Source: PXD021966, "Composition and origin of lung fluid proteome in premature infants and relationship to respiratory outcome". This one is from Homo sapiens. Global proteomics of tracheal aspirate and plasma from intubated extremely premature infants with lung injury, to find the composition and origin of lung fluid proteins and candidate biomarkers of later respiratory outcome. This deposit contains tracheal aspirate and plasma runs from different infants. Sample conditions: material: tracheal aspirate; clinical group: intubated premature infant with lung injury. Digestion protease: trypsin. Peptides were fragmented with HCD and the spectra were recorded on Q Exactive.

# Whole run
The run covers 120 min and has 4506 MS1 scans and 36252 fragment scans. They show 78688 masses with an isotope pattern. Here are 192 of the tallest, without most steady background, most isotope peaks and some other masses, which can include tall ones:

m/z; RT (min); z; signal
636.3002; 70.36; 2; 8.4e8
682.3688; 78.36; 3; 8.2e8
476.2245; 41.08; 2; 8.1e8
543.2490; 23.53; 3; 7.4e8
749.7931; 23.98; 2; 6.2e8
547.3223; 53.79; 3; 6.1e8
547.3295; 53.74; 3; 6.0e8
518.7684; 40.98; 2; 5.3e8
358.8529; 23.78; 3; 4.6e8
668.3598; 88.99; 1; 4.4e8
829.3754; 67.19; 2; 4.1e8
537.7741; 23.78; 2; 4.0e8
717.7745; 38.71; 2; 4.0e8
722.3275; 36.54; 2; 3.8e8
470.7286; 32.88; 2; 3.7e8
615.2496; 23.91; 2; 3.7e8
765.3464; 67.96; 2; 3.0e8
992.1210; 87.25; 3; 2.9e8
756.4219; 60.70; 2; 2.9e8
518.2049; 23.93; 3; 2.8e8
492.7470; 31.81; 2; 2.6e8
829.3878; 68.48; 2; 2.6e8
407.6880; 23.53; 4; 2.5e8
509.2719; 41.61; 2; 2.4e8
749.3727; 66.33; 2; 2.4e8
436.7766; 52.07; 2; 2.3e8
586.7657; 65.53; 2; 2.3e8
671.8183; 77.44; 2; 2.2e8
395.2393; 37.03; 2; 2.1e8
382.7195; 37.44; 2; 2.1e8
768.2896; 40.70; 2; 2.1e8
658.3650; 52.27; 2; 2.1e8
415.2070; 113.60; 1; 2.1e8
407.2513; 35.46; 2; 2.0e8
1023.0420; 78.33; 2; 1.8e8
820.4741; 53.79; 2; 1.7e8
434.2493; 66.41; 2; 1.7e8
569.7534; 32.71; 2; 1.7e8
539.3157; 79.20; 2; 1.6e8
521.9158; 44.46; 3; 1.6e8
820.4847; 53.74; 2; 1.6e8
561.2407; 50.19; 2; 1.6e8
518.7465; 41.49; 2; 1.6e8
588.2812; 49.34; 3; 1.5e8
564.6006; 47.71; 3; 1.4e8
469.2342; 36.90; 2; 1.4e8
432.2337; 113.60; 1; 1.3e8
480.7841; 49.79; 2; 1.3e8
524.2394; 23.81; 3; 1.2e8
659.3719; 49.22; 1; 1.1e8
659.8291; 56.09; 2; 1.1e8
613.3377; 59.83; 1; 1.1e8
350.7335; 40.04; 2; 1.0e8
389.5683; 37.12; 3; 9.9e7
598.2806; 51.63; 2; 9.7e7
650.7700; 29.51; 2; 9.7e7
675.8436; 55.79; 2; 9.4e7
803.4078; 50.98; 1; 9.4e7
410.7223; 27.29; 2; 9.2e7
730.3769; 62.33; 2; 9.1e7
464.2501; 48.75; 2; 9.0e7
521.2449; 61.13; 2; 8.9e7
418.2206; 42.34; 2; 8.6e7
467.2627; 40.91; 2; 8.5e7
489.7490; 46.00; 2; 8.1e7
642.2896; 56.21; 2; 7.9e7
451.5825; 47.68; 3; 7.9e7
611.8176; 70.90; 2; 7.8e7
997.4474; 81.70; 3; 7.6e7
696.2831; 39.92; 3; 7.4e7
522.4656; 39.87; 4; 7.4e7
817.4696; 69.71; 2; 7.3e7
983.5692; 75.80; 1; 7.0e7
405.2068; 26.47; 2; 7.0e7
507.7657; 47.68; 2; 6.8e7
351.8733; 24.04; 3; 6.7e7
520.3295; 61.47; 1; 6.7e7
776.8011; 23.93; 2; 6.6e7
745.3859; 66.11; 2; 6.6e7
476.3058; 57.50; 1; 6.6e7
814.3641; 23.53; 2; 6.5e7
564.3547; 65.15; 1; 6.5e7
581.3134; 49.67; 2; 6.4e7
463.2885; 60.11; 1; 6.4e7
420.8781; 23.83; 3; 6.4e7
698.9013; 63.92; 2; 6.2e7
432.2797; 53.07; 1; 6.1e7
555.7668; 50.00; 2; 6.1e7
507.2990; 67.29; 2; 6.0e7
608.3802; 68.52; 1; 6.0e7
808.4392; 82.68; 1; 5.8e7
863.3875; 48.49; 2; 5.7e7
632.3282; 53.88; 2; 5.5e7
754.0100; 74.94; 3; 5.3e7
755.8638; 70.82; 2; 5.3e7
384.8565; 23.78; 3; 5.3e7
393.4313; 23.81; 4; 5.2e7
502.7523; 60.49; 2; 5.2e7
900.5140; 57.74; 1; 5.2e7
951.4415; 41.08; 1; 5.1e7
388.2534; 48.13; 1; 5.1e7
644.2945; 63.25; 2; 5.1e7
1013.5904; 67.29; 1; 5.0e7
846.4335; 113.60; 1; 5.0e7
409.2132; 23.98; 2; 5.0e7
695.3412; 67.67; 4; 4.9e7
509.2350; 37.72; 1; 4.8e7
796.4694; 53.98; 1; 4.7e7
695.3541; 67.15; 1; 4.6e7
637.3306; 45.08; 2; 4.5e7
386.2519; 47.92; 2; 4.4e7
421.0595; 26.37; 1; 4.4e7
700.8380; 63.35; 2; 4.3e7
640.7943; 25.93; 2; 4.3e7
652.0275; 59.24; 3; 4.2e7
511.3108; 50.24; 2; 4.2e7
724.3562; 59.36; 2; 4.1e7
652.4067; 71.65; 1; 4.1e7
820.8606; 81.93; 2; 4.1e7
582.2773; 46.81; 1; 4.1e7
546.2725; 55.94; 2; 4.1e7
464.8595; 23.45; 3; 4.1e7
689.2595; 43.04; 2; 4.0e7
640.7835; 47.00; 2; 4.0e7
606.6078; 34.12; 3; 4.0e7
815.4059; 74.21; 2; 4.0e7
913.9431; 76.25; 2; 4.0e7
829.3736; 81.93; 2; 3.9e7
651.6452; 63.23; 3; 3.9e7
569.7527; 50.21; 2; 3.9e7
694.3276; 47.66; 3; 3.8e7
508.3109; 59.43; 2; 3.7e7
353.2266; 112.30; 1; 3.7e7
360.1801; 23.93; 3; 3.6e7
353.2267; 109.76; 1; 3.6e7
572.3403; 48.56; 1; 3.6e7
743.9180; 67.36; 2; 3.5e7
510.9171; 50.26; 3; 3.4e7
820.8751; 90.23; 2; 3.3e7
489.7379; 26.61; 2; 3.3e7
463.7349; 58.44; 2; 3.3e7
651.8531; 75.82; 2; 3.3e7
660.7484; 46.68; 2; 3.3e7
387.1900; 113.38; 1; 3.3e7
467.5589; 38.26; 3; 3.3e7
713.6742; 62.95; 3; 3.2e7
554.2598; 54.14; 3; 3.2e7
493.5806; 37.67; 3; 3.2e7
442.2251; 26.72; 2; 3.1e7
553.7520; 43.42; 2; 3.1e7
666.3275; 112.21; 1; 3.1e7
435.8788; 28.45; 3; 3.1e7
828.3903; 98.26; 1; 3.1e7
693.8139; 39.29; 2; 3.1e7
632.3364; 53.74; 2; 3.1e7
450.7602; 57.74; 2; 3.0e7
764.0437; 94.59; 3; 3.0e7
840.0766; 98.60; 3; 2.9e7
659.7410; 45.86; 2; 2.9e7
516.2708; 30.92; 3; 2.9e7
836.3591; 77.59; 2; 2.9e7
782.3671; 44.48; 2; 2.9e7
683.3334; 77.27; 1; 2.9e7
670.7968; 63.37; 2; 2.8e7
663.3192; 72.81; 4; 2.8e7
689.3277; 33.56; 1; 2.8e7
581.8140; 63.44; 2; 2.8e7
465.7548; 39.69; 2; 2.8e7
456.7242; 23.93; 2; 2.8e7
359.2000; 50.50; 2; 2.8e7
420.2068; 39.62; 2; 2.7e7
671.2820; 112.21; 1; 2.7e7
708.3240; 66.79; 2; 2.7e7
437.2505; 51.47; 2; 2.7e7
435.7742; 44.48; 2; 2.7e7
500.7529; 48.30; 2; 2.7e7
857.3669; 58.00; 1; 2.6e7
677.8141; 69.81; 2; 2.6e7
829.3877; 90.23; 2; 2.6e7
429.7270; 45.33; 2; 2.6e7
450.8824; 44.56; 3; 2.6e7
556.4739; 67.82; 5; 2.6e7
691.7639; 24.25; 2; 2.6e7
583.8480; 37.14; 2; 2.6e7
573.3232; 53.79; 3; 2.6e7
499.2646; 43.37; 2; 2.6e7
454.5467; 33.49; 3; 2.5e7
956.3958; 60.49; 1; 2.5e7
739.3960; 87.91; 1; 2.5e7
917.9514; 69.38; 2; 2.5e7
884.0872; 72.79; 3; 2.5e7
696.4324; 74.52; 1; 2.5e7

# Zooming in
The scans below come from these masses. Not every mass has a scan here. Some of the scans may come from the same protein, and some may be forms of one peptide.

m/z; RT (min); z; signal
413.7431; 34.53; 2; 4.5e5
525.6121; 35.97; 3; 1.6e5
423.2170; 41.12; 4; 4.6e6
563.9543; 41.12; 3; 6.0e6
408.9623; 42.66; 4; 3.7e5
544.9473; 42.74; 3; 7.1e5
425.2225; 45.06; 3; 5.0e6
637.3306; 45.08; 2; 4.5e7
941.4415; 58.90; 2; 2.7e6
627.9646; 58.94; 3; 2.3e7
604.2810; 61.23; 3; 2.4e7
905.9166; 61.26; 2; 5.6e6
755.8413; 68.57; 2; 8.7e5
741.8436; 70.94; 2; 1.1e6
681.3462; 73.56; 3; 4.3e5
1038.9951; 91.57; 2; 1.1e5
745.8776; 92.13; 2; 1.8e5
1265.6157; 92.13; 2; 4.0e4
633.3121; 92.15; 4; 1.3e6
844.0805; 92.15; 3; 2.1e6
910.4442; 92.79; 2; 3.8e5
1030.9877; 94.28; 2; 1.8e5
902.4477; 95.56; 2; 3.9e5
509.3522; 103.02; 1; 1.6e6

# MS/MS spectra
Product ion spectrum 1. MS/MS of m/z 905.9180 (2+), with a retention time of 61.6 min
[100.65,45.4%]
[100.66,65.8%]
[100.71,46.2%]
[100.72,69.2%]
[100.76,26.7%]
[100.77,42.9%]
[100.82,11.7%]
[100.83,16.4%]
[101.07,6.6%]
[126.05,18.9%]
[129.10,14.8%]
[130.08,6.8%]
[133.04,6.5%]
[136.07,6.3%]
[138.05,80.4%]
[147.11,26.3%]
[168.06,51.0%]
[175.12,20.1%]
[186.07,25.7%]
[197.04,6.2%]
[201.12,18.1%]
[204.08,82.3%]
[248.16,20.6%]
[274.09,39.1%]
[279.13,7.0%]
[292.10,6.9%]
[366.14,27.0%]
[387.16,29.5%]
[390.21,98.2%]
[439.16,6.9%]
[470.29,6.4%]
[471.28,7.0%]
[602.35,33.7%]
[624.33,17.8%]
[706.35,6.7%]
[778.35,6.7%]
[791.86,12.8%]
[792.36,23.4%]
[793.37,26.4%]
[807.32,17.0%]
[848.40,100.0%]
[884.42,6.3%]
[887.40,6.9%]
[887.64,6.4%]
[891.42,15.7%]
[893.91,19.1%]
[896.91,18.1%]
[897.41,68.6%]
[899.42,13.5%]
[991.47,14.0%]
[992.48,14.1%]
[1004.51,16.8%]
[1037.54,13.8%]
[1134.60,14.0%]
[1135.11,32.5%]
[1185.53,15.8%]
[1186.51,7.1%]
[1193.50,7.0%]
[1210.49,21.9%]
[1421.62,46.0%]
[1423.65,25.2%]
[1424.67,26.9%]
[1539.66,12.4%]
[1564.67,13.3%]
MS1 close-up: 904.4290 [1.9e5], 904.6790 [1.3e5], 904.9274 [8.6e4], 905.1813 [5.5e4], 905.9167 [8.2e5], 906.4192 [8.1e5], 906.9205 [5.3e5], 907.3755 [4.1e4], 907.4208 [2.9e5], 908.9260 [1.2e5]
Peak identities:
m/z 175.12: y1 +R
m/z 390.21: y3 +NT
m/z 778.35: y6 +C(cam)LD
m/z 891.42: y7 +L
m/z 1004.51: y8 +L
m/z 1424.67: y11 +QYE
m/z 848.40: y13²⁺ +RD
m/z 387.16: b3 +DRD
m/z 807.32: b6 +QYE
m/z 1193.50: b9 +LLC(cam)
m/z 1421.62: b11 +LD
m/z 896.91: precursor-H2O²⁺
m/z 897.41: precursor-NH3²⁺
m/z 101.07: imm(Q)
m/z 133.04: imm(C(cam))
m/z 136.07: imm(Y)
Leading candidate: DRDQYELLC(cam)LDNTR, probability 0.99

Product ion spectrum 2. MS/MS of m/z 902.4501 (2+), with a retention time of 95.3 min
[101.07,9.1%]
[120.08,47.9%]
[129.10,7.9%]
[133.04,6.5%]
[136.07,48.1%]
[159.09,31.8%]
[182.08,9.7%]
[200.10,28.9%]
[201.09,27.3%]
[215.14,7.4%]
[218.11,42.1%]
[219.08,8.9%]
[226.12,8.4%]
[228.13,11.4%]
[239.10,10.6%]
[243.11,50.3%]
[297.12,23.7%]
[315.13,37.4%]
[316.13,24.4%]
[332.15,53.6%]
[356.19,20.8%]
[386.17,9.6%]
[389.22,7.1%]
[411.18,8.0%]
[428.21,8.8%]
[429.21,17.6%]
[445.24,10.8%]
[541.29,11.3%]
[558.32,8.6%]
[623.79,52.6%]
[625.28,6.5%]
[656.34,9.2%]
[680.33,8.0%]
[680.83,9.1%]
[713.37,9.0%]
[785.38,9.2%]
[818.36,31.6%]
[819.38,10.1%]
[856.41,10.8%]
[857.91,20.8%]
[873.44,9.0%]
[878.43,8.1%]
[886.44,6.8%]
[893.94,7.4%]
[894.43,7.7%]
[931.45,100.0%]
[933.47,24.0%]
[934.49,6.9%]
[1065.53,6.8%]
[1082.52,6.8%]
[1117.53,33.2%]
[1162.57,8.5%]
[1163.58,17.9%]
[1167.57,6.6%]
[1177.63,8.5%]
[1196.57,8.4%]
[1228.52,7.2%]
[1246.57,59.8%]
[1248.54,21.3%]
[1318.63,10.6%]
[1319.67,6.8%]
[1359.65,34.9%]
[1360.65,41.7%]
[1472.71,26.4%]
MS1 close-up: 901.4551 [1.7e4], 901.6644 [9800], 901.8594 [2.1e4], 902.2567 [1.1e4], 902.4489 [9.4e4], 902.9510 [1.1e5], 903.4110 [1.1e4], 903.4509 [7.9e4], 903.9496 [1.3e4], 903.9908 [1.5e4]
Peak identities:
m/z 218.11: y2 +QA
m/z 332.15: y3 +N
m/z 445.24: y4 +L
m/z 558.32: y5 +L
m/z 873.44: y7 +WE
m/z 219.08: b2 +SM
m/z 818.36: b8
m/z 931.45: b9 +I
m/z 1117.53: b10 +W
m/z 1246.57: b11 +E
m/z 623.79: b11²⁺
m/z 1359.65: b12 +L
m/z 680.33: b12²⁺
m/z 1472.71: b13 +L
m/z 857.91: b15²⁺ +NQ
m/z 200.10: y2-H2O
m/z 201.09: y2-NH3
m/z 315.13: y3-NH3
m/z 428.21: y4-NH3
m/z 541.29: y5-NH3
m/z 856.41: y7-NH3
m/z 785.38: b14-NH3²⁺
m/z 893.94: precursor-NH3²⁺
m/z 228.13: internal-LN
m/z 243.11: internal-NQ
m/z 316.13: internal-WE
m/z 356.19: internal-LNQ
m/z 429.21: internal-IWE
m/z 101.07: imm(Q)
m/z 159.09: imm(W)
m/z 680.83: b12²⁺+i
m/z 1360.65: b12+i
Leading candidate: SMGGKEDLIWELLNQA, probability 0.99

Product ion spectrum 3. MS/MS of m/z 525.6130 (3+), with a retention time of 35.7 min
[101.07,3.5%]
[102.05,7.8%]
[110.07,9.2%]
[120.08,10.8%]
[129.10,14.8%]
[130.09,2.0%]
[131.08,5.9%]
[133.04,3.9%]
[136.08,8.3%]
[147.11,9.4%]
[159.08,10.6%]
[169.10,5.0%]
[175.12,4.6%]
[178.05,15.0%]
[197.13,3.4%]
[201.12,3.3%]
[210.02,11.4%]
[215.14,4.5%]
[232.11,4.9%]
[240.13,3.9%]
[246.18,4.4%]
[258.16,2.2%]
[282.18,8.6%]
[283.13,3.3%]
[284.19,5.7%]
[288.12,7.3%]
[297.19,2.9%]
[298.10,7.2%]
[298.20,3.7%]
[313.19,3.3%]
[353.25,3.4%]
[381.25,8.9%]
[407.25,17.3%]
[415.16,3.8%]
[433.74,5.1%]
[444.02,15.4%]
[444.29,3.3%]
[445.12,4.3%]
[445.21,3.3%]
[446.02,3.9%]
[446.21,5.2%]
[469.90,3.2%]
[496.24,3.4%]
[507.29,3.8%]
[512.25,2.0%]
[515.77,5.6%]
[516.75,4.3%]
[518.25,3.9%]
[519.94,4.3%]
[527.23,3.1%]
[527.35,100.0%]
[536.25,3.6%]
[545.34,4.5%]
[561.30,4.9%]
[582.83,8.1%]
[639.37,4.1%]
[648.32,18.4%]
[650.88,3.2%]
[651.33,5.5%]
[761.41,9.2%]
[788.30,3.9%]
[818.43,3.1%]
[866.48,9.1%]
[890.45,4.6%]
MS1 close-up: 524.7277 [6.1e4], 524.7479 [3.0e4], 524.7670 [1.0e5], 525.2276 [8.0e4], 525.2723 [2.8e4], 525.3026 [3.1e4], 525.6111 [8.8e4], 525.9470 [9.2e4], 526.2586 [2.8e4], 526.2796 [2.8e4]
Peak identities:
m/z 175.12: y1 +R
m/z 444.29: y4 +VVA
m/z 545.34: y5 +T
m/z 866.48: y8 +PSH
m/z 433.74: y8²⁺
m/z 639.37: y12²⁺
m/z 298.10: b2 +C(cam)H
m/z 133.04: a1
m/z 519.94: precursor-NH3³⁺
m/z 101.07: imm(Q)
m/z 110.07: imm(H)
Leading candidate: C(cam)HLAQVPSHTVVAR, probability 0.70

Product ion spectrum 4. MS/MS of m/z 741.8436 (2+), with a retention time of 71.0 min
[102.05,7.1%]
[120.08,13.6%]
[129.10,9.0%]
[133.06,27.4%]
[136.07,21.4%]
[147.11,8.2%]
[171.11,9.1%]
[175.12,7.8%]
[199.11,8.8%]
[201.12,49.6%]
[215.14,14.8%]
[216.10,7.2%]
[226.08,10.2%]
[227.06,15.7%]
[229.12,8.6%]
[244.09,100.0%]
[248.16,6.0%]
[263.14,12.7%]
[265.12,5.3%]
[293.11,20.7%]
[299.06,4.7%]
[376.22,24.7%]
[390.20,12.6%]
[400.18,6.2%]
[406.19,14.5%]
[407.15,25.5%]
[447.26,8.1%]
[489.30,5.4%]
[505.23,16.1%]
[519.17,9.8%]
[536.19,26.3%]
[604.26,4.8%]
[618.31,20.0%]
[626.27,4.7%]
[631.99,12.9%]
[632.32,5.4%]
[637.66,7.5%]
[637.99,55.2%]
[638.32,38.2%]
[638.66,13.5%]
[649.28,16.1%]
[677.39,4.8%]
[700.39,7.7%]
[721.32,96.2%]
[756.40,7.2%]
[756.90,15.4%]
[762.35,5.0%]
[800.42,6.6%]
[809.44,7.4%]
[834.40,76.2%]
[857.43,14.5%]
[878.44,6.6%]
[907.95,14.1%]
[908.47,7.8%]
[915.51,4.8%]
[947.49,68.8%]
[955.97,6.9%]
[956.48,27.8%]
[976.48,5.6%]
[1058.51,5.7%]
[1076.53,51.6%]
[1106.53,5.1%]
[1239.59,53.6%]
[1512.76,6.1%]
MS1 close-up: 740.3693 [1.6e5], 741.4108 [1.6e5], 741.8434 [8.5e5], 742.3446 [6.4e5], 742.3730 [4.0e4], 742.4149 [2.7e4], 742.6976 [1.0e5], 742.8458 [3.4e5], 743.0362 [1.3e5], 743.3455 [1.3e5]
Peak identities:
m/z 175.12: y1 +R
m/z 390.20: y3 +NT
m/z 505.23: y4 +D
m/z 618.31: y5 +L
m/z 721.32: y6 +C
m/z 834.40: y7 +L
m/z 947.49: y8 +L
m/z 1076.53: y9 +E
m/z 1239.59: y10 +Y
m/z 244.09: b2 +DQ
m/z 407.15: b3 +Y
m/z 536.19: b4 +E
m/z 649.28: b5 +L
m/z 762.35: b6 +L
m/z 226.08: b2-H2O
m/z 227.06: b2-NH3
m/z 519.17: b4-NH3
m/z 216.10: a2
m/z 201.12: internal-LD-CO
m/z 229.12: internal-LD
m/z 265.12: internal-YE-CO
m/z 293.11: internal-YE
m/z 406.19: internal-YEL
m/z 102.05: imm(E)
m/z 136.07: imm(Y)
Leading candidate: DQYELLCLDNTR, probability 0.99

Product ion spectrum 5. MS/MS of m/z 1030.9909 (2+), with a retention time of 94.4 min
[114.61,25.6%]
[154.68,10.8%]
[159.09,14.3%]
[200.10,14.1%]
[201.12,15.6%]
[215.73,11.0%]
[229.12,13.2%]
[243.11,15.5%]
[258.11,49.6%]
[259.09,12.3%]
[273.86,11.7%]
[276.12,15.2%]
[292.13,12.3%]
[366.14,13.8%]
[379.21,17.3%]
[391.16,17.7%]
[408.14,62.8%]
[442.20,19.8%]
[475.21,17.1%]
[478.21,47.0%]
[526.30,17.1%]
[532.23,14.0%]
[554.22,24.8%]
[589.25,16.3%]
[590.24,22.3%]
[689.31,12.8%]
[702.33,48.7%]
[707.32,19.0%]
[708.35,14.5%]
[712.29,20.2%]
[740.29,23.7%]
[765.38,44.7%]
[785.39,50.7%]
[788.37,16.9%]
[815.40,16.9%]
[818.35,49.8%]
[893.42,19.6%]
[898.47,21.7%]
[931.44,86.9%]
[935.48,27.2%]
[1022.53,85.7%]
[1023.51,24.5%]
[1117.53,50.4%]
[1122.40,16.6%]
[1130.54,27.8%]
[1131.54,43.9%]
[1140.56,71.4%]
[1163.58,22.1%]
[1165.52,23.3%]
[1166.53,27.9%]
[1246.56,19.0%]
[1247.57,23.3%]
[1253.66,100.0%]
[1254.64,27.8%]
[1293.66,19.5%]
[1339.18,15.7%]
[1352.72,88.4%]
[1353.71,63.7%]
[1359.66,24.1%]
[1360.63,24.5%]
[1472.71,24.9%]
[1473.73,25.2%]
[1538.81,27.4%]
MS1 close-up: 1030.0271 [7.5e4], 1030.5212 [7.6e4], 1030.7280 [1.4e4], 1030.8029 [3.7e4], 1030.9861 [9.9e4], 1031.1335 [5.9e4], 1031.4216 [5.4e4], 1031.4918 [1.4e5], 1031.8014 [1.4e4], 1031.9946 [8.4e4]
Compared with scan 2, this peptide measures about 257.08 Da heavier. Recurring here: scan 2's b8, b9, b10, b11, b12 and b13. Moved by the same mass: scan 2's y4 to 702.33 (y6 here), y5 to 815.40 (y7 here), y7 to 1130.54 (y9 here).
Peak identities:
m/z 276.12: y2 +QE
m/z 475.21: y4 +QA
m/z 589.25: y5 +N
m/z 702.33: y6 +L
m/z 815.40: y7 +L
m/z 1130.54: y9 +WE
m/z 590.24: b6
m/z 818.35: b8 +DL
m/z 931.44: b9 +I
m/z 1117.53: b10 +W
m/z 1246.56: b11 +E
m/z 1359.66: b12 +L
m/z 1472.71: b13 +L
m/z 258.11: y2-H2O
m/z 259.09: y2-NH3
m/z 785.39: b14-NH3²⁺
m/z 442.20: internal-NQAQ
m/z 159.09: imm(W)
m/z 1247.57: b11+i
Leading candidate: SMGGKEDLIWELLNQAQE, probability 0.90

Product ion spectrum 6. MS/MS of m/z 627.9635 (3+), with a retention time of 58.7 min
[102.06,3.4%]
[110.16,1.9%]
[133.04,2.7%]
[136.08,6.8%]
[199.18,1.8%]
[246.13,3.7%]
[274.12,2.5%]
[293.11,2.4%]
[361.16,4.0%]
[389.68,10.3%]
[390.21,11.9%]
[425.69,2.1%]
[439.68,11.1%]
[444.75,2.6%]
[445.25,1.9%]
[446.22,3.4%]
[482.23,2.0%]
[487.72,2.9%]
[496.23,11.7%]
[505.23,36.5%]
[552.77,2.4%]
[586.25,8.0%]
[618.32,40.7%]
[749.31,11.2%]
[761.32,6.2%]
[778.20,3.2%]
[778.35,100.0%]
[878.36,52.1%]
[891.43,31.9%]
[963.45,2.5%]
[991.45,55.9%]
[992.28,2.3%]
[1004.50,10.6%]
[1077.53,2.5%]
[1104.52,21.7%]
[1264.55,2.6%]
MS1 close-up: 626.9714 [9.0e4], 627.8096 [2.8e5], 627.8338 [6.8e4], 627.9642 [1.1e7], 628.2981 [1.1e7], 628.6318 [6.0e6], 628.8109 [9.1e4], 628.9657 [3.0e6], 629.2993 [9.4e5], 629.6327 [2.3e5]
Compared with scan 1, the neutral mass is about 71.05 Da heavier. The peaks in common include scan 1's y3, y6 and y7. Moved by the same mass: that scan's b6 to 878.36 (b7 here), b9 to 1264.55 (b10 here).
Peak identities:
m/z 390.21: y3 +NTR
m/z 505.23: y4 +D
m/z 618.32: y5 +L
m/z 778.35: y6 +C(cam)
m/z 389.68: y6²⁺
m/z 891.43: y7 +L
m/z 446.22: y7²⁺
m/z 586.25: b5
m/z 749.31: b6 +Y
m/z 878.36: b7 +E
m/z 439.68: b7²⁺
m/z 991.45: b8 +L
m/z 496.23: b8²⁺
m/z 1104.52: b9 +L
m/z 552.77: b9²⁺
m/z 1264.55: b10 +C(cam)
m/z 761.32: y6-NH3
m/z 487.72: b8-NH3²⁺
m/z 963.45: a8
m/z 246.13: internal-LC(cam)-CO
m/z 274.12: internal-LC(cam)
m/z 293.11: internal-YE
m/z 102.06: imm(E)
m/z 133.04: imm(C(cam))
m/z 136.08: imm(Y)
Leading candidate: ADRDQYELLC(cam)LDNTR, probability 0.99

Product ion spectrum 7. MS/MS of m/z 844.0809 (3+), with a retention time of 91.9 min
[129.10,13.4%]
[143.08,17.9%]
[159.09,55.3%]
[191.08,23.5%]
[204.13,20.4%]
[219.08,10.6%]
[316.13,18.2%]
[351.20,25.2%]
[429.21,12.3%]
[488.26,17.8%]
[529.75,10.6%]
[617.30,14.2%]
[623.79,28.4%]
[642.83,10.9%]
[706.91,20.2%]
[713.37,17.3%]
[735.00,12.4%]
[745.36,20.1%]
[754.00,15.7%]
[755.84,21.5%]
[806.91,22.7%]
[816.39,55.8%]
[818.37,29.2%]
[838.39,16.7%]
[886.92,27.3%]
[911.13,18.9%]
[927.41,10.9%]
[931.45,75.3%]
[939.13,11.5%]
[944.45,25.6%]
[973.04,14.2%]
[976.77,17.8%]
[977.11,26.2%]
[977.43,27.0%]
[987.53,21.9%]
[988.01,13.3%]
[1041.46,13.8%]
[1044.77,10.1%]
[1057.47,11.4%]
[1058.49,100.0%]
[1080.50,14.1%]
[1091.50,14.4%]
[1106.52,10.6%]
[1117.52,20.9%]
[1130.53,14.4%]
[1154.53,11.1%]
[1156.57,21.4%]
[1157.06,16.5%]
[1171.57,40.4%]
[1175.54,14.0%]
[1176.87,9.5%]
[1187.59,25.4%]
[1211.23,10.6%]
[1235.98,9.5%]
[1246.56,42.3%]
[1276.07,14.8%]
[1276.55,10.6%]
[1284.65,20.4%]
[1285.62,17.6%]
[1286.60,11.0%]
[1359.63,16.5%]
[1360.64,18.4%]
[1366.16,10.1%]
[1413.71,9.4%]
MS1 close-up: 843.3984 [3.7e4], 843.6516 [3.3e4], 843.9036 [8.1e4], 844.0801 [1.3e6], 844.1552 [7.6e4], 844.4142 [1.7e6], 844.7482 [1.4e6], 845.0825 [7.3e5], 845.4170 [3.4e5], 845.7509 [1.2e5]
Compared with scan 5, this peptide measures about 469.25 Da heavier. The peaks in common include scan 5's b8, b9, b10, b11 and b12. Moved by the same mass: scan 5's y2 to 745.36 (y6 here), y4 to 944.45 (y8 here), y5 to 1058.49 (y9 here), y6 to 1171.57 (y10 here), y7 to 1284.65 (y11 here).
Peak identities:
m/z 204.13: y2 +GK
m/z 351.20: y3 +F
m/z 488.26: y4 +H
m/z 617.30: y5 +E
m/z 745.36: y6 +Q
m/z 816.39: y7 +A
m/z 944.45: y8 +Q
m/z 1058.49: y9 +N
m/z 529.75: y9²⁺
m/z 1171.57: y10 +L
m/z 1284.65: y11 +L
m/z 642.83: y11²⁺
m/z 1413.71: y12 +E
m/z 1156.57: y20²⁺
m/z 219.08: b2 +SM
m/z 818.37: b8
m/z 931.45: b9 +I
m/z 1117.52: b10 +W
m/z 1246.56: b11 +E
m/z 623.79: b11²⁺
m/z 1359.63: b12 +L
m/z 129.10: y1-H2O
m/z 927.41: y8-NH3
m/z 1041.46: y9-NH3
m/z 1154.53: y10-NH3
m/z 191.08: a2
m/z 838.39: precursor-NH3³⁺
m/z 316.13: internal-WE
m/z 429.21: internal-IWE
m/z 159.09: imm(W)
m/z 1360.64: b12+i
Leading candidate: SMGGKEDLIWELLNQAQEHFGK, probability 0.99

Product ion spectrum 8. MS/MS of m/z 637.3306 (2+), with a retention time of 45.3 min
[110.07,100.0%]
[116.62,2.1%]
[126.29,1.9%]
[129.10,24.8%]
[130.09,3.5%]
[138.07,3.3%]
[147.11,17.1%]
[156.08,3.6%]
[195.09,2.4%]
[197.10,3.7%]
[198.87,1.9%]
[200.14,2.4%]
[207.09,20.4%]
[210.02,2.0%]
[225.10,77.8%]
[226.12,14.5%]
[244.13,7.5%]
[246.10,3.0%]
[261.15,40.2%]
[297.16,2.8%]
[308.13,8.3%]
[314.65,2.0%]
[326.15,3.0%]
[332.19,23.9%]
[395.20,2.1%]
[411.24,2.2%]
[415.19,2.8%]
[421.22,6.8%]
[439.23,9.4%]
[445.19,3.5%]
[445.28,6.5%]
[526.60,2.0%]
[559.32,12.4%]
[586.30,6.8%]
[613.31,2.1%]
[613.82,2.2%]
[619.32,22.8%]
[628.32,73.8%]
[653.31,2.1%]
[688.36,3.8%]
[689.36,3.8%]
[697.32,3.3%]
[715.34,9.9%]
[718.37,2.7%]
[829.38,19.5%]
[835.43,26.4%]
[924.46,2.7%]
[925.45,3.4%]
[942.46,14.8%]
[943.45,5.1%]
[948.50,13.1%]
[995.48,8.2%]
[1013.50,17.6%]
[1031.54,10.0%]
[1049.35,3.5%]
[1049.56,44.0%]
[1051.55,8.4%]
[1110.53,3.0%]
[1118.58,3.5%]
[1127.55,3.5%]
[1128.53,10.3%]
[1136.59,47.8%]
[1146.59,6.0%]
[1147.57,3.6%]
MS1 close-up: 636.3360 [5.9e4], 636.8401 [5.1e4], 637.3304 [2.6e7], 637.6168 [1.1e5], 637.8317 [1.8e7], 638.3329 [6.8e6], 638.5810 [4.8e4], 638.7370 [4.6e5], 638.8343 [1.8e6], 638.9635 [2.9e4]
Peak identities:
m/z 147.11: y1 +K
m/z 261.15: y2 +N
m/z 332.19: y3 +A
m/z 445.28: y4 +L
m/z 559.32: y5 +N
m/z 688.36: y6 +E
m/z 835.43: y7 +F
m/z 1049.56: y9 +TI
m/z 1136.59: y10 +S
m/z 225.10: b2 +HS
m/z 326.15: b3 +T
m/z 439.23: b4 +I
m/z 586.30: b5 +F
m/z 715.34: b6 +E
m/z 829.38: b7 +N
m/z 415.19: b7²⁺
m/z 942.46: b8 +L
m/z 1013.50: b9 +A
m/z 1127.55: b10 +N
m/z 129.10: y1-H2O
m/z 130.09: y1-NH3
m/z 244.13: y2-NH3
m/z 1031.54: y9-H2O
m/z 1118.58: y10-H2O
m/z 207.09: b2-H2O
m/z 308.13: b3-H2O
m/z 421.22: b4-H2O
m/z 697.32: b6-H2O
m/z 924.46: b8-H2O
m/z 925.45: b8-NH3
m/z 197.10: a2
m/z 628.32: precursor-H2O²⁺
m/z 110.07: imm(H)
Leading candidate: HSTIFENLANK, probability 0.99

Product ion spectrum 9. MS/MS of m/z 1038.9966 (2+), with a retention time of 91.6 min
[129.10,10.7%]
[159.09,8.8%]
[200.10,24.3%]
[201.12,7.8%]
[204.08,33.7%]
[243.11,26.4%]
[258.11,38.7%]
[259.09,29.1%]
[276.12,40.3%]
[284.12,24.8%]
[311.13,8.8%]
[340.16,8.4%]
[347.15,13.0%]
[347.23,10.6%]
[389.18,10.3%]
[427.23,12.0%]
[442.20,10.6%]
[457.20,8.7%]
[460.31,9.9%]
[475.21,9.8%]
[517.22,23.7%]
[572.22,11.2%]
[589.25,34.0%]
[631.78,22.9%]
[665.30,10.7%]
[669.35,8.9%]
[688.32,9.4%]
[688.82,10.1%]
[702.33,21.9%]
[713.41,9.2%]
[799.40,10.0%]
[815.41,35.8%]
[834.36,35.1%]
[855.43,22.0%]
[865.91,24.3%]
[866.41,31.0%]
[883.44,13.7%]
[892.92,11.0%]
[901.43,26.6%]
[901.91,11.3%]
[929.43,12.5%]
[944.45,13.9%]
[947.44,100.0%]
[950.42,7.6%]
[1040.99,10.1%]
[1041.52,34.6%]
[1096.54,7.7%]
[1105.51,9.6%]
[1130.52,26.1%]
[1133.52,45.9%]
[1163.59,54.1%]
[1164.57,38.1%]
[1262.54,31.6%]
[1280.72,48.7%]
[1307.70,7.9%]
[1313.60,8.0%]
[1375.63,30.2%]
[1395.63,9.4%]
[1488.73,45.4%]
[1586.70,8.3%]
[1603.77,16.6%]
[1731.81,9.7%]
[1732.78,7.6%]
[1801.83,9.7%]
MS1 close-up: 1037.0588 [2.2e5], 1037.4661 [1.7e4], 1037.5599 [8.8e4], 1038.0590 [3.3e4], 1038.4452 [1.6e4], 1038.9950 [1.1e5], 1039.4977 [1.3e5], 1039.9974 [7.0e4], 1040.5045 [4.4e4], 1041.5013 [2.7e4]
Relative to scan 5, the neutral mass is about 16.01 Da heavier. Shared peaks include that scan's y2, y4, y5, y6, y7 and y9. Shifted by that mass: that scan's b8 to 834.36, b9 to 947.44, b10 to 1133.52, b11 to 1262.54, b13 to 1488.73.
Peak identities:
m/z 276.12: y2 +QE
m/z 347.15: y3 +A
m/z 475.21: y4 +Q
m/z 589.25: y5 +N
m/z 702.33: y6 +L
m/z 815.41: y7 +L
m/z 944.45: y8 +E
m/z 1130.52: y9 +W
m/z 834.36: b8
m/z 947.44: b9 +I
m/z 1133.52: b10 +W
m/z 1262.54: b11 +E
m/z 631.78: b11²⁺
m/z 1375.63: b12 +L
m/z 688.32: b12²⁺
m/z 1488.73: b13 +L
m/z 865.91: b15²⁺ +NQ
m/z 1801.83: b16 +A
m/z 901.43: b16²⁺
m/z 258.11: y2-H2O
m/z 259.09: y2-NH3
m/z 457.20: y4-H2O
m/z 572.22: y5-NH3
m/z 883.44: b9-CH4SO
m/z 929.43: b9-H2O
m/z 892.92: b16-NH3²⁺
m/z 1105.51: a10
m/z 200.10: internal-QA
m/z 243.11: internal-NQ
m/z 442.20: internal-NQAQ
m/z 159.09: imm(W)
m/z 688.82: b12²⁺+i
m/z 866.41: b15²⁺+i
Leading candidate: SM(ox)GGKEDLIWELLNQAQE, probability 0.99

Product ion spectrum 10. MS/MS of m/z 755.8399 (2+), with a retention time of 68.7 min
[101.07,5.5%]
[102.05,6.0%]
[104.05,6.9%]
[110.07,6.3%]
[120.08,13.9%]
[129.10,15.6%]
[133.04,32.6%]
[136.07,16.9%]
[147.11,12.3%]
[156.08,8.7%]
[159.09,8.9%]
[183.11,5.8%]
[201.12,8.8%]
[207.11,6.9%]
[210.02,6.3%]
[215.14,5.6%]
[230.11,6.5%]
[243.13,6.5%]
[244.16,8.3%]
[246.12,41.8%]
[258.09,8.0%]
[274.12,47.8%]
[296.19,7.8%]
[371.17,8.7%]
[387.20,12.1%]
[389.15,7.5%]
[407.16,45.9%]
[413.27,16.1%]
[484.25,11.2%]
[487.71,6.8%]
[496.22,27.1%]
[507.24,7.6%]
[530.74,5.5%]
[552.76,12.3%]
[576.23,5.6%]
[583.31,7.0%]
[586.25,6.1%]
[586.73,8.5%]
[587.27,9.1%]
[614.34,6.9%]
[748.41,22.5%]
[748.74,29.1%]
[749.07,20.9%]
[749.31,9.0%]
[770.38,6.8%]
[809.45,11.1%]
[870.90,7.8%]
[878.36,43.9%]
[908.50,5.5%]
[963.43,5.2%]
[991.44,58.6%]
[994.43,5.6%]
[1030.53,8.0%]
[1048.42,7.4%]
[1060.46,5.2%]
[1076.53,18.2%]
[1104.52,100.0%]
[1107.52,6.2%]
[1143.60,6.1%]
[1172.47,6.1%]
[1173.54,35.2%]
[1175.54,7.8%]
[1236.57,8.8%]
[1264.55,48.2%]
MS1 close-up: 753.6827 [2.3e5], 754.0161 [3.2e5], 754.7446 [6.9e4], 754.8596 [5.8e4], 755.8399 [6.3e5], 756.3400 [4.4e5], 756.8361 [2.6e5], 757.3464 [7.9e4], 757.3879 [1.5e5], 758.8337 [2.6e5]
Compared with scan 6, this peptide measures about 371.20 Da lighter. The peaks in common include scan 6's b5, b6, b7, b8, b8²⁺, b9, b9²⁺ and b10. Shifted by that mass: that scan's y6 to 407.16 (y3 here).
Peak identities:
m/z 407.16: y3 +C(cam)LD
m/z 586.25: b5
m/z 749.31: b6 +Y
m/z 878.36: b7 +E
m/z 991.44: b8 +L
m/z 496.22: b8²⁺
m/z 1104.52: b9 +L
m/z 552.76: b9²⁺
m/z 1264.55: b10 +C(cam)
m/z 389.15: y3-H2O
m/z 487.71: b8-NH3²⁺
m/z 1076.53: a9
m/z 387.20: internal-LLC(cam)
m/z 101.07: imm(Q)
m/z 102.05: imm(E)
m/z 133.04: imm(C(cam))
m/z 136.07: imm(Y)
Leading candidate: ADRDQYELLC(cam)LD, probability 0.99

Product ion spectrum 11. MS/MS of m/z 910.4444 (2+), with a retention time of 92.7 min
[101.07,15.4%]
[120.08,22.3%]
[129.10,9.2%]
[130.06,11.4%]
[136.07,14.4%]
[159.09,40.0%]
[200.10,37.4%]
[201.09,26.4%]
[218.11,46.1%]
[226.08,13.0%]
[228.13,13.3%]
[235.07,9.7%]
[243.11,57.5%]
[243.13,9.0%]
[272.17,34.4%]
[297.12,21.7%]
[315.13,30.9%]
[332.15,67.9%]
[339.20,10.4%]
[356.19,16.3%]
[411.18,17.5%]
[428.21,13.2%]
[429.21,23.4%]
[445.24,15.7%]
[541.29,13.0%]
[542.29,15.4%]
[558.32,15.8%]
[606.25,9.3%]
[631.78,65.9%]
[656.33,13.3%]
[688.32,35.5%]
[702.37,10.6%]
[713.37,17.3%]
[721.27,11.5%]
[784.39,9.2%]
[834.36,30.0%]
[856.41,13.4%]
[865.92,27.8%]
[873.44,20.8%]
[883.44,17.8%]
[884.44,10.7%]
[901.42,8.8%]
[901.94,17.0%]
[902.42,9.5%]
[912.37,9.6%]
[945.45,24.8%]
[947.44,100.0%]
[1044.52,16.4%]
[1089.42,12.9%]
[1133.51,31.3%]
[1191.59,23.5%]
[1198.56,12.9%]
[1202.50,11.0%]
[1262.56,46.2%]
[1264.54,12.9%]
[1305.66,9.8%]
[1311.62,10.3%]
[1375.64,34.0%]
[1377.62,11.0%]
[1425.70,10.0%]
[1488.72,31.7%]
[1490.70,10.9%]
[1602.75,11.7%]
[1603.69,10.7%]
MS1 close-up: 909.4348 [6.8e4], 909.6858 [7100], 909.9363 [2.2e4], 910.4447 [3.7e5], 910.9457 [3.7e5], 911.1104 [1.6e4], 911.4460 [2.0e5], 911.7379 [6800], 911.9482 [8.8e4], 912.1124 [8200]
Relative to scan 2, this peptide measures about 15.99 Da heavier. Shared peaks include scan 2's y2, y3, y4, y5 and y7. Shifted by that mass: scan 2's b2 to 235.07, b8 to 834.36, b9 to 947.44, b10 to 1133.51, b11 to 1262.56.
Peak identities:
m/z 218.11: y2 +QA
m/z 332.15: y3 +N
m/z 445.24: y4 +L
m/z 558.32: y5 +L
m/z 873.44: y7 +WE
m/z 235.07: b2 +SM(ox)
m/z 606.25: b6
m/z 721.27: b7 +D
m/z 834.36: b8 +L
m/z 947.44: b9 +I
m/z 1133.51: b10 +W
m/z 1262.56: b11 +E
m/z 631.78: b11²⁺
m/z 1375.64: b12 +L
m/z 688.32: b12²⁺
m/z 1488.72: b13 +L
m/z 865.92: b15²⁺ +NQ
m/z 200.10: y2-H2O
m/z 201.09: y2-NH3
m/z 315.13: y3-NH3
m/z 428.21: y4-NH3
m/z 541.29: y5-NH3
m/z 856.41: y7-NH3
m/z 883.44: b9-CH4SO
m/z 1198.56: b11-CH4SO
m/z 228.13: internal-LN
m/z 243.11: internal-NQ
m/z 243.13: internal-EL
m/z 356.19: internal-LNQ
m/z 429.21: internal-IWE
m/z 542.29: internal-LIWE
m/z 101.07: imm(Q)
m/z 159.09: imm(W)
Leading candidate: SM(ox)GGKEDLIWELLNQA, probability 0.99

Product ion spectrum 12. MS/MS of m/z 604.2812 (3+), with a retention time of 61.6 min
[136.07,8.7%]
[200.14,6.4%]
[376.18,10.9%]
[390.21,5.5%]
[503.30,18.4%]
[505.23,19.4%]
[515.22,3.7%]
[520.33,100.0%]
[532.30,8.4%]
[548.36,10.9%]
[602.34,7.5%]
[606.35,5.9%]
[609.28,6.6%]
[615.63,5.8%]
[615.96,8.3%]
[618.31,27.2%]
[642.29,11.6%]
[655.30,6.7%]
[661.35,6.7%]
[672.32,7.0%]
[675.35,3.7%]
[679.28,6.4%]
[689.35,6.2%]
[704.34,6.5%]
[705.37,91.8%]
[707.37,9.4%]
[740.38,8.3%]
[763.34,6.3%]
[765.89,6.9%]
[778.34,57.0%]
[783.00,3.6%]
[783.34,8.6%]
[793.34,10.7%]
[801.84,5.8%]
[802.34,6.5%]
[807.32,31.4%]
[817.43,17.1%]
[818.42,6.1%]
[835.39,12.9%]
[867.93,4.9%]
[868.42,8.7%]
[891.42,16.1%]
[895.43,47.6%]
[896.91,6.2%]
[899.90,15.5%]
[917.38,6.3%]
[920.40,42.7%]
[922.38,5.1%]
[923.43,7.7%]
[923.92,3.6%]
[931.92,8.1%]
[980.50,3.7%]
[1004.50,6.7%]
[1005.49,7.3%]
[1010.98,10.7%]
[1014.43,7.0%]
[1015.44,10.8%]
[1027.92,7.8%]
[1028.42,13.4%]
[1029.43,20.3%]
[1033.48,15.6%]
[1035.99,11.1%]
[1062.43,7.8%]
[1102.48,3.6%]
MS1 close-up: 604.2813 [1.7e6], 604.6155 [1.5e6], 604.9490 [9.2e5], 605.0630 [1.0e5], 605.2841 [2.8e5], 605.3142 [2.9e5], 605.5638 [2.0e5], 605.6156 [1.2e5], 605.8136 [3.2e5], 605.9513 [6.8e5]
Same neutral mass as scan 1, in a different charge state and at about the same time. Recurring here: that scan's b6, y3, y6, y7 and y8.
Peak identities:
m/z 390.21: y3 +NTR
m/z 505.23: y4 +D
m/z 618.31: y5 +L
m/z 778.34: y6 +C(cam)
m/z 891.42: y7 +L
m/z 1004.50: y8 +L
m/z 515.22: b4
m/z 807.32: b6 +YE
m/z 920.40: b7 +L
m/z 1033.48: b8 +L
m/z 1005.49: a8
m/z 136.07: imm(Y)
Leading candidate: DRDQYELLC(cam)LDNTR, probability 0.99

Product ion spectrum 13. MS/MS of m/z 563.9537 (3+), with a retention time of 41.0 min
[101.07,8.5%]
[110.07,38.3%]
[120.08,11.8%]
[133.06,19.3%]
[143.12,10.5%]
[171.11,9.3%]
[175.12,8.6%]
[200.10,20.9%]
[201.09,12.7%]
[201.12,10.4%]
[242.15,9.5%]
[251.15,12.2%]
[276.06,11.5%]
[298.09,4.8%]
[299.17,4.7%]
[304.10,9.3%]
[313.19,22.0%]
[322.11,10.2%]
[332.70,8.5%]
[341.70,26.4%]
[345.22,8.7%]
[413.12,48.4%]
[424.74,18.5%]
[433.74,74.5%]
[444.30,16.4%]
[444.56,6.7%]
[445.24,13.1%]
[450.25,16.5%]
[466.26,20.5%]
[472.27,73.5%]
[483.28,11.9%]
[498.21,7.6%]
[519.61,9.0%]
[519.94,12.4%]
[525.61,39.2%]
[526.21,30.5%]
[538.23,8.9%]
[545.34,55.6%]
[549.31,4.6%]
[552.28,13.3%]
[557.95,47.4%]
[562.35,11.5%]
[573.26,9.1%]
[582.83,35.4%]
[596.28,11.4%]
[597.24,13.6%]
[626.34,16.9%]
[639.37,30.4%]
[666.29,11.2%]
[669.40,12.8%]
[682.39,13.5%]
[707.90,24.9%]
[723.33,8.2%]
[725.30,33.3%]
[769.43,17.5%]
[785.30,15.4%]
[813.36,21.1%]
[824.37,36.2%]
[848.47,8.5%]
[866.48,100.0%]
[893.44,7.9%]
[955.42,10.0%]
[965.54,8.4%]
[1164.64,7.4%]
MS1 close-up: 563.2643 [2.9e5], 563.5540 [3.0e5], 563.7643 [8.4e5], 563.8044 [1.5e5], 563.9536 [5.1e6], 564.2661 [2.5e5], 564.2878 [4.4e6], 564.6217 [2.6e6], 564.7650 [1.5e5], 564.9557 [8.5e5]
Peak identities:
m/z 175.12: y1 +R
m/z 345.22: y3 +VA
m/z 444.30: y4 +V
m/z 545.34: y5 +T
m/z 682.39: y6 +H
m/z 341.70: y6²⁺
m/z 769.43: y7 +S
m/z 866.48: y8 +P
m/z 433.74: y8²⁺
m/z 965.54: y9 +V
m/z 483.28: y9²⁺
m/z 1164.64: y11 +AQ
m/z 582.83: y11²⁺
m/z 639.37: y12²⁺ +L
m/z 707.90: y13²⁺ +H
m/z 472.27: y13³⁺
m/z 525.61: y14³⁺ +C(cam)
m/z 276.06: b2 +DC(cam)
m/z 413.12: b3 +H
m/z 526.21: b4 +L
m/z 597.24: b5 +A
m/z 725.30: b6 +Q
m/z 824.37: b7 +V
m/z 573.26: b10²⁺ +PSH
m/z 332.70: y6-H2O²⁺
m/z 848.47: y8-H2O
m/z 424.74: y8-H2O²⁺
m/z 498.21: a4
m/z 557.95: precursor-H2O³⁺
m/z 143.12: internal-VA-CO
m/z 171.11: internal-VA
m/z 200.10: internal-AQ
m/z 201.12: internal-TV
m/z 251.15: internal-HL
m/z 298.09: internal-C(cam)H
m/z 299.17: internal-AQV
m/z 313.19: internal-LAQ
m/z 450.25: internal-HLAQ
m/z 101.07: imm(Q)
m/z 110.07: imm(H)
Leading candidate: DC(cam)HLAQVPSHTVVAR, probability 0.99

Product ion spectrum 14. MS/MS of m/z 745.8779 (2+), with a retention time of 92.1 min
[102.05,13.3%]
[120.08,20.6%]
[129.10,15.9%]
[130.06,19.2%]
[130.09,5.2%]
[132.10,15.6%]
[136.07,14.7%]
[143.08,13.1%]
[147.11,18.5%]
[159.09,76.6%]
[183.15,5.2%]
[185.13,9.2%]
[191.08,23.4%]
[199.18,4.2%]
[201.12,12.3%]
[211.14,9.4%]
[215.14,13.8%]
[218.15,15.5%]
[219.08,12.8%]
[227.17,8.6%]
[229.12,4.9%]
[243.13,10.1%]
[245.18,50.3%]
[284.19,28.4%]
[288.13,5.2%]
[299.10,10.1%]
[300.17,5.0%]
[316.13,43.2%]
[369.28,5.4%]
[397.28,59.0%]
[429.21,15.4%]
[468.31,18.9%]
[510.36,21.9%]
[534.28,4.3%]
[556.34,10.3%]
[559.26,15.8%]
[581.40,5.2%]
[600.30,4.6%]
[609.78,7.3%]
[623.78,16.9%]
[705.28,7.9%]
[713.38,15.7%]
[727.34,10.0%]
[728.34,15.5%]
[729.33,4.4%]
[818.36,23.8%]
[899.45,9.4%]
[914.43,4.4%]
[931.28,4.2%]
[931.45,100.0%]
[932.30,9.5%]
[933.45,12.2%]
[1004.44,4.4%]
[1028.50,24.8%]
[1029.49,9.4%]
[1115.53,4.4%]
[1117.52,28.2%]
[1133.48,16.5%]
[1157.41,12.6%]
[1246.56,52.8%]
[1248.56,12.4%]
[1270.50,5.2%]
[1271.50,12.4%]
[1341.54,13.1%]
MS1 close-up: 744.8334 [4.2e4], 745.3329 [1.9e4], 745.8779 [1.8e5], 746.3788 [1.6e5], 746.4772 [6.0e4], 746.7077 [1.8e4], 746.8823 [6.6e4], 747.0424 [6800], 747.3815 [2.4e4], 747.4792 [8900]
Compared with scan 2, the neutral mass is about 313.14 Da lighter. Recurring here: scan 2's b2, b8, b9, b10, b11 and b11²⁺.
Peak identities:
m/z 132.10: y1 +L
m/z 245.18: y2 +L
m/z 219.08: b2 +SM
m/z 705.28: b7
m/z 818.36: b8 +L
m/z 931.45: b9 +I
m/z 1117.52: b10 +W
m/z 559.26: b10²⁺
m/z 1246.56: b11 +E
m/z 623.78: b11²⁺
m/z 227.17: y2-H2O
m/z 914.43: b9-NH3
m/z 191.08: a2
m/z 429.21: internal-IWE
m/z 102.05: imm(E)
m/z 159.09: imm(W)
Leading candidate: SMGGKEDLIWELL, probability 0.99

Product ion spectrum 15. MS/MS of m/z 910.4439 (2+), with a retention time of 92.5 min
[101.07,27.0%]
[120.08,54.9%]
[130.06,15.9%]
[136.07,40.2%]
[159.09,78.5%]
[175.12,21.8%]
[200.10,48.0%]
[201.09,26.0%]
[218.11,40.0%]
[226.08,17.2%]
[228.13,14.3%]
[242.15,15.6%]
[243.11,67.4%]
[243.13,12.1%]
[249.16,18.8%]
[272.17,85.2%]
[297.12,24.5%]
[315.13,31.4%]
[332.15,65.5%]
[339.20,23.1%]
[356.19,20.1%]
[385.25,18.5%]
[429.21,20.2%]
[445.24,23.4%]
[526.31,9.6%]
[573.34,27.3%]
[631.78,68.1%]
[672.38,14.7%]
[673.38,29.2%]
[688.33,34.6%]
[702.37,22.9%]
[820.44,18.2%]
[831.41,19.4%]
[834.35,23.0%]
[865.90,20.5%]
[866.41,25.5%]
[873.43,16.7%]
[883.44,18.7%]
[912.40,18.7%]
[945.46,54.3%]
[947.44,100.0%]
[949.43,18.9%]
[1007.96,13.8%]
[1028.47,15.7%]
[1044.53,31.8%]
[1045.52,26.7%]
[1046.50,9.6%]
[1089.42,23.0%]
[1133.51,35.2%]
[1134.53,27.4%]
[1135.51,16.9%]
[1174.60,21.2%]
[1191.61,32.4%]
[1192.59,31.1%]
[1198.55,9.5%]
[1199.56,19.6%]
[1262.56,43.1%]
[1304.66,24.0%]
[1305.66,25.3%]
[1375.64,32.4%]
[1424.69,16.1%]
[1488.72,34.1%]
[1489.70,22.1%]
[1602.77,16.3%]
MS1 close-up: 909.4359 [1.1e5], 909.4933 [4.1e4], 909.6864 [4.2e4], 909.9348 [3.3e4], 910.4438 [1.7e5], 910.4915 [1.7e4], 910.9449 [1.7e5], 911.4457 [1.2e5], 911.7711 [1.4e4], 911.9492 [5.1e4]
Same precursor as scan 11 and at about the same time. Shared peaks include that scan's b12, b12²⁺, b13, b15²⁺, y2, y3, y4 and y7.
Peak identities:
m/z 218.11: y2 +QA
m/z 332.15: y3 +N
m/z 445.24: y4 +L
m/z 873.43: y7 +WEL
m/z 834.35: b8
m/z 947.44: b9 +I
m/z 1133.51: b10 +W
m/z 1262.56: b11 +E
m/z 631.78: b11²⁺
m/z 1375.64: b12 +L
m/z 688.33: b12²⁺
m/z 1488.72: b13 +L
m/z 1602.77: b14 +N
m/z 865.90: b15²⁺ +Q
m/z 200.10: y2-H2O
m/z 201.09: y2-NH3
m/z 315.13: y3-NH3
m/z 883.44: b9-CH4SO
m/z 356.19: internal-LNQ
m/z 429.21: internal-IWE
m/z 101.07: imm(Q)
m/z 159.09: imm(W)
m/z 866.41: b15²⁺+i
Leading candidate: SM(ox)GGKEDLIWELLNQA, probability 0.90

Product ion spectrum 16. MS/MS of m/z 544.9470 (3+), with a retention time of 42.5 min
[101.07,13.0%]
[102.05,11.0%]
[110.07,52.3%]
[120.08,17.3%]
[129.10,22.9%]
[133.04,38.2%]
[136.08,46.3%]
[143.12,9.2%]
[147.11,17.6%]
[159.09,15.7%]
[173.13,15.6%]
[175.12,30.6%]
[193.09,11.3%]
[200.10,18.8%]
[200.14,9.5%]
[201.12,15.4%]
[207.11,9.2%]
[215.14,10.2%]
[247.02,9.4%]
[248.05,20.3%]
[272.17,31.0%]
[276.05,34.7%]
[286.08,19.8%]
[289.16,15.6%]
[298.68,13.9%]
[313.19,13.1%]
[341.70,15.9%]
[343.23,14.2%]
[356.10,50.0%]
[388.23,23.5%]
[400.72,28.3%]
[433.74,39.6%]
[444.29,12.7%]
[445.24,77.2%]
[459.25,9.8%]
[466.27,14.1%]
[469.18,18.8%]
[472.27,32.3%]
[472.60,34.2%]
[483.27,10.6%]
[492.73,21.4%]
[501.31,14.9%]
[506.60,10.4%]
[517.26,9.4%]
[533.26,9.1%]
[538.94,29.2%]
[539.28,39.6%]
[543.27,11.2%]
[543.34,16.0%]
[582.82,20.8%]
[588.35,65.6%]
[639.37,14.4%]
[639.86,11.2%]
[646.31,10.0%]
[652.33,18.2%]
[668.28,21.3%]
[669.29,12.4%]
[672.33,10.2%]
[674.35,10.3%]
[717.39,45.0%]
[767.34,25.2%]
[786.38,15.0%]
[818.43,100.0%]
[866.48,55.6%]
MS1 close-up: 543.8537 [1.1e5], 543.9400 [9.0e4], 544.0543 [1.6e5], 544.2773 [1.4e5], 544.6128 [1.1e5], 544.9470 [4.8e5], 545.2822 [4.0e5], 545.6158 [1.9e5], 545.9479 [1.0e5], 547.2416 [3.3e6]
Relative to scan 13, the neutral mass is about 57.02 Da lighter. Shared peaks include scan 13's y1, y4, y6²⁺, y8, y8²⁺, y11²⁺, y12²⁺ and y13³⁺. Moved by the same mass: that scan's b3 to 356.10, b4 to 469.18, b6 to 668.28, b7 to 767.34.
Peak identities:
m/z 175.12: y1 +R
m/z 444.29: y4 +VVA
m/z 341.70: y6²⁺ +HT
m/z 866.48: y8 +PS
m/z 433.74: y8²⁺
m/z 582.82: y11²⁺ +AQV
m/z 639.37: y12²⁺ +L
m/z 472.27: y13³⁺ +H
m/z 356.10: b3 +DCH
m/z 469.18: b4 +L
m/z 668.28: b6 +AQ
m/z 767.34: b7 +V
m/z 538.94: precursor-H2O³⁺
m/z 313.19: internal-LAQ
m/z 101.07: imm(Q)
m/z 110.07: imm(H)
m/z 472.60: y13³⁺+i
m/z 539.28: precursor-H2O³⁺+i
Leading candidate: DCHLAQVPSHTVVAR, probability 0.99

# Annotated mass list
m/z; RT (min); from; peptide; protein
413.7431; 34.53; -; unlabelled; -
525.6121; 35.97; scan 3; C(cam)HLAQVPSHTVVAR (uncertain); TF, if the peptide is right
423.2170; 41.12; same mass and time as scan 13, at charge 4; DC(cam)HLAQVPSHTVVAR; TF
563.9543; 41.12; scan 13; DC(cam)HLAQVPSHTVVAR; TF
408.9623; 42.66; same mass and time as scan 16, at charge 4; DCHLAQVPSHTVVAR; TF
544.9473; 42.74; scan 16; DCHLAQVPSHTVVAR; TF
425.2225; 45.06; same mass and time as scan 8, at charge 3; HSTIFENLANK; TF
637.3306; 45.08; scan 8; HSTIFENLANK; TF
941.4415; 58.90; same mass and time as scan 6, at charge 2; ADRDQYELLC(cam)LDNTR; TF
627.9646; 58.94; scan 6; ADRDQYELLC(cam)LDNTR; TF
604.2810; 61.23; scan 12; DRDQYELLC(cam)LDNTR; TF
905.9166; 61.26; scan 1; DRDQYELLC(cam)LDNTR; TF
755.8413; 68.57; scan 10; ADRDQYELLC(cam)LD; TF
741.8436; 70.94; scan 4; DQYELLCLDNTR; TF
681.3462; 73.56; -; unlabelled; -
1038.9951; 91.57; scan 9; SM(ox)GGKEDLIWELLNQAQE; TF
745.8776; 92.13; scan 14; SMGGKEDLIWELL; TF
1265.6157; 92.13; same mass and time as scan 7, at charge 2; SMGGKEDLIWELLNQAQEHFGK; TF
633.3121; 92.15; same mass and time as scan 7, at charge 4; SMGGKEDLIWELLNQAQEHFGK; TF
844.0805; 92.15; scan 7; SMGGKEDLIWELLNQAQEHFGK; TF
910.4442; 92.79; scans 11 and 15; SM(ox)GGKEDLIWELLNQA; TF
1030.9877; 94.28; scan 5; SMGGKEDLIWELLNQAQE; TF
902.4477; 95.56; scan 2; SMGGKEDLIWELLNQA; TF
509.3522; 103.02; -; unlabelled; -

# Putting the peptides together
- Scans 1, 2, 4, 5, 6, 7, 8, 9, 10, 11, 12, 13, 14, 15 and 16: 10 peptides of Serotransferrin (TF, P02787). These scans cover residues 226-251 and 259-295 of its 698 residues. Scan 3 may belong here too.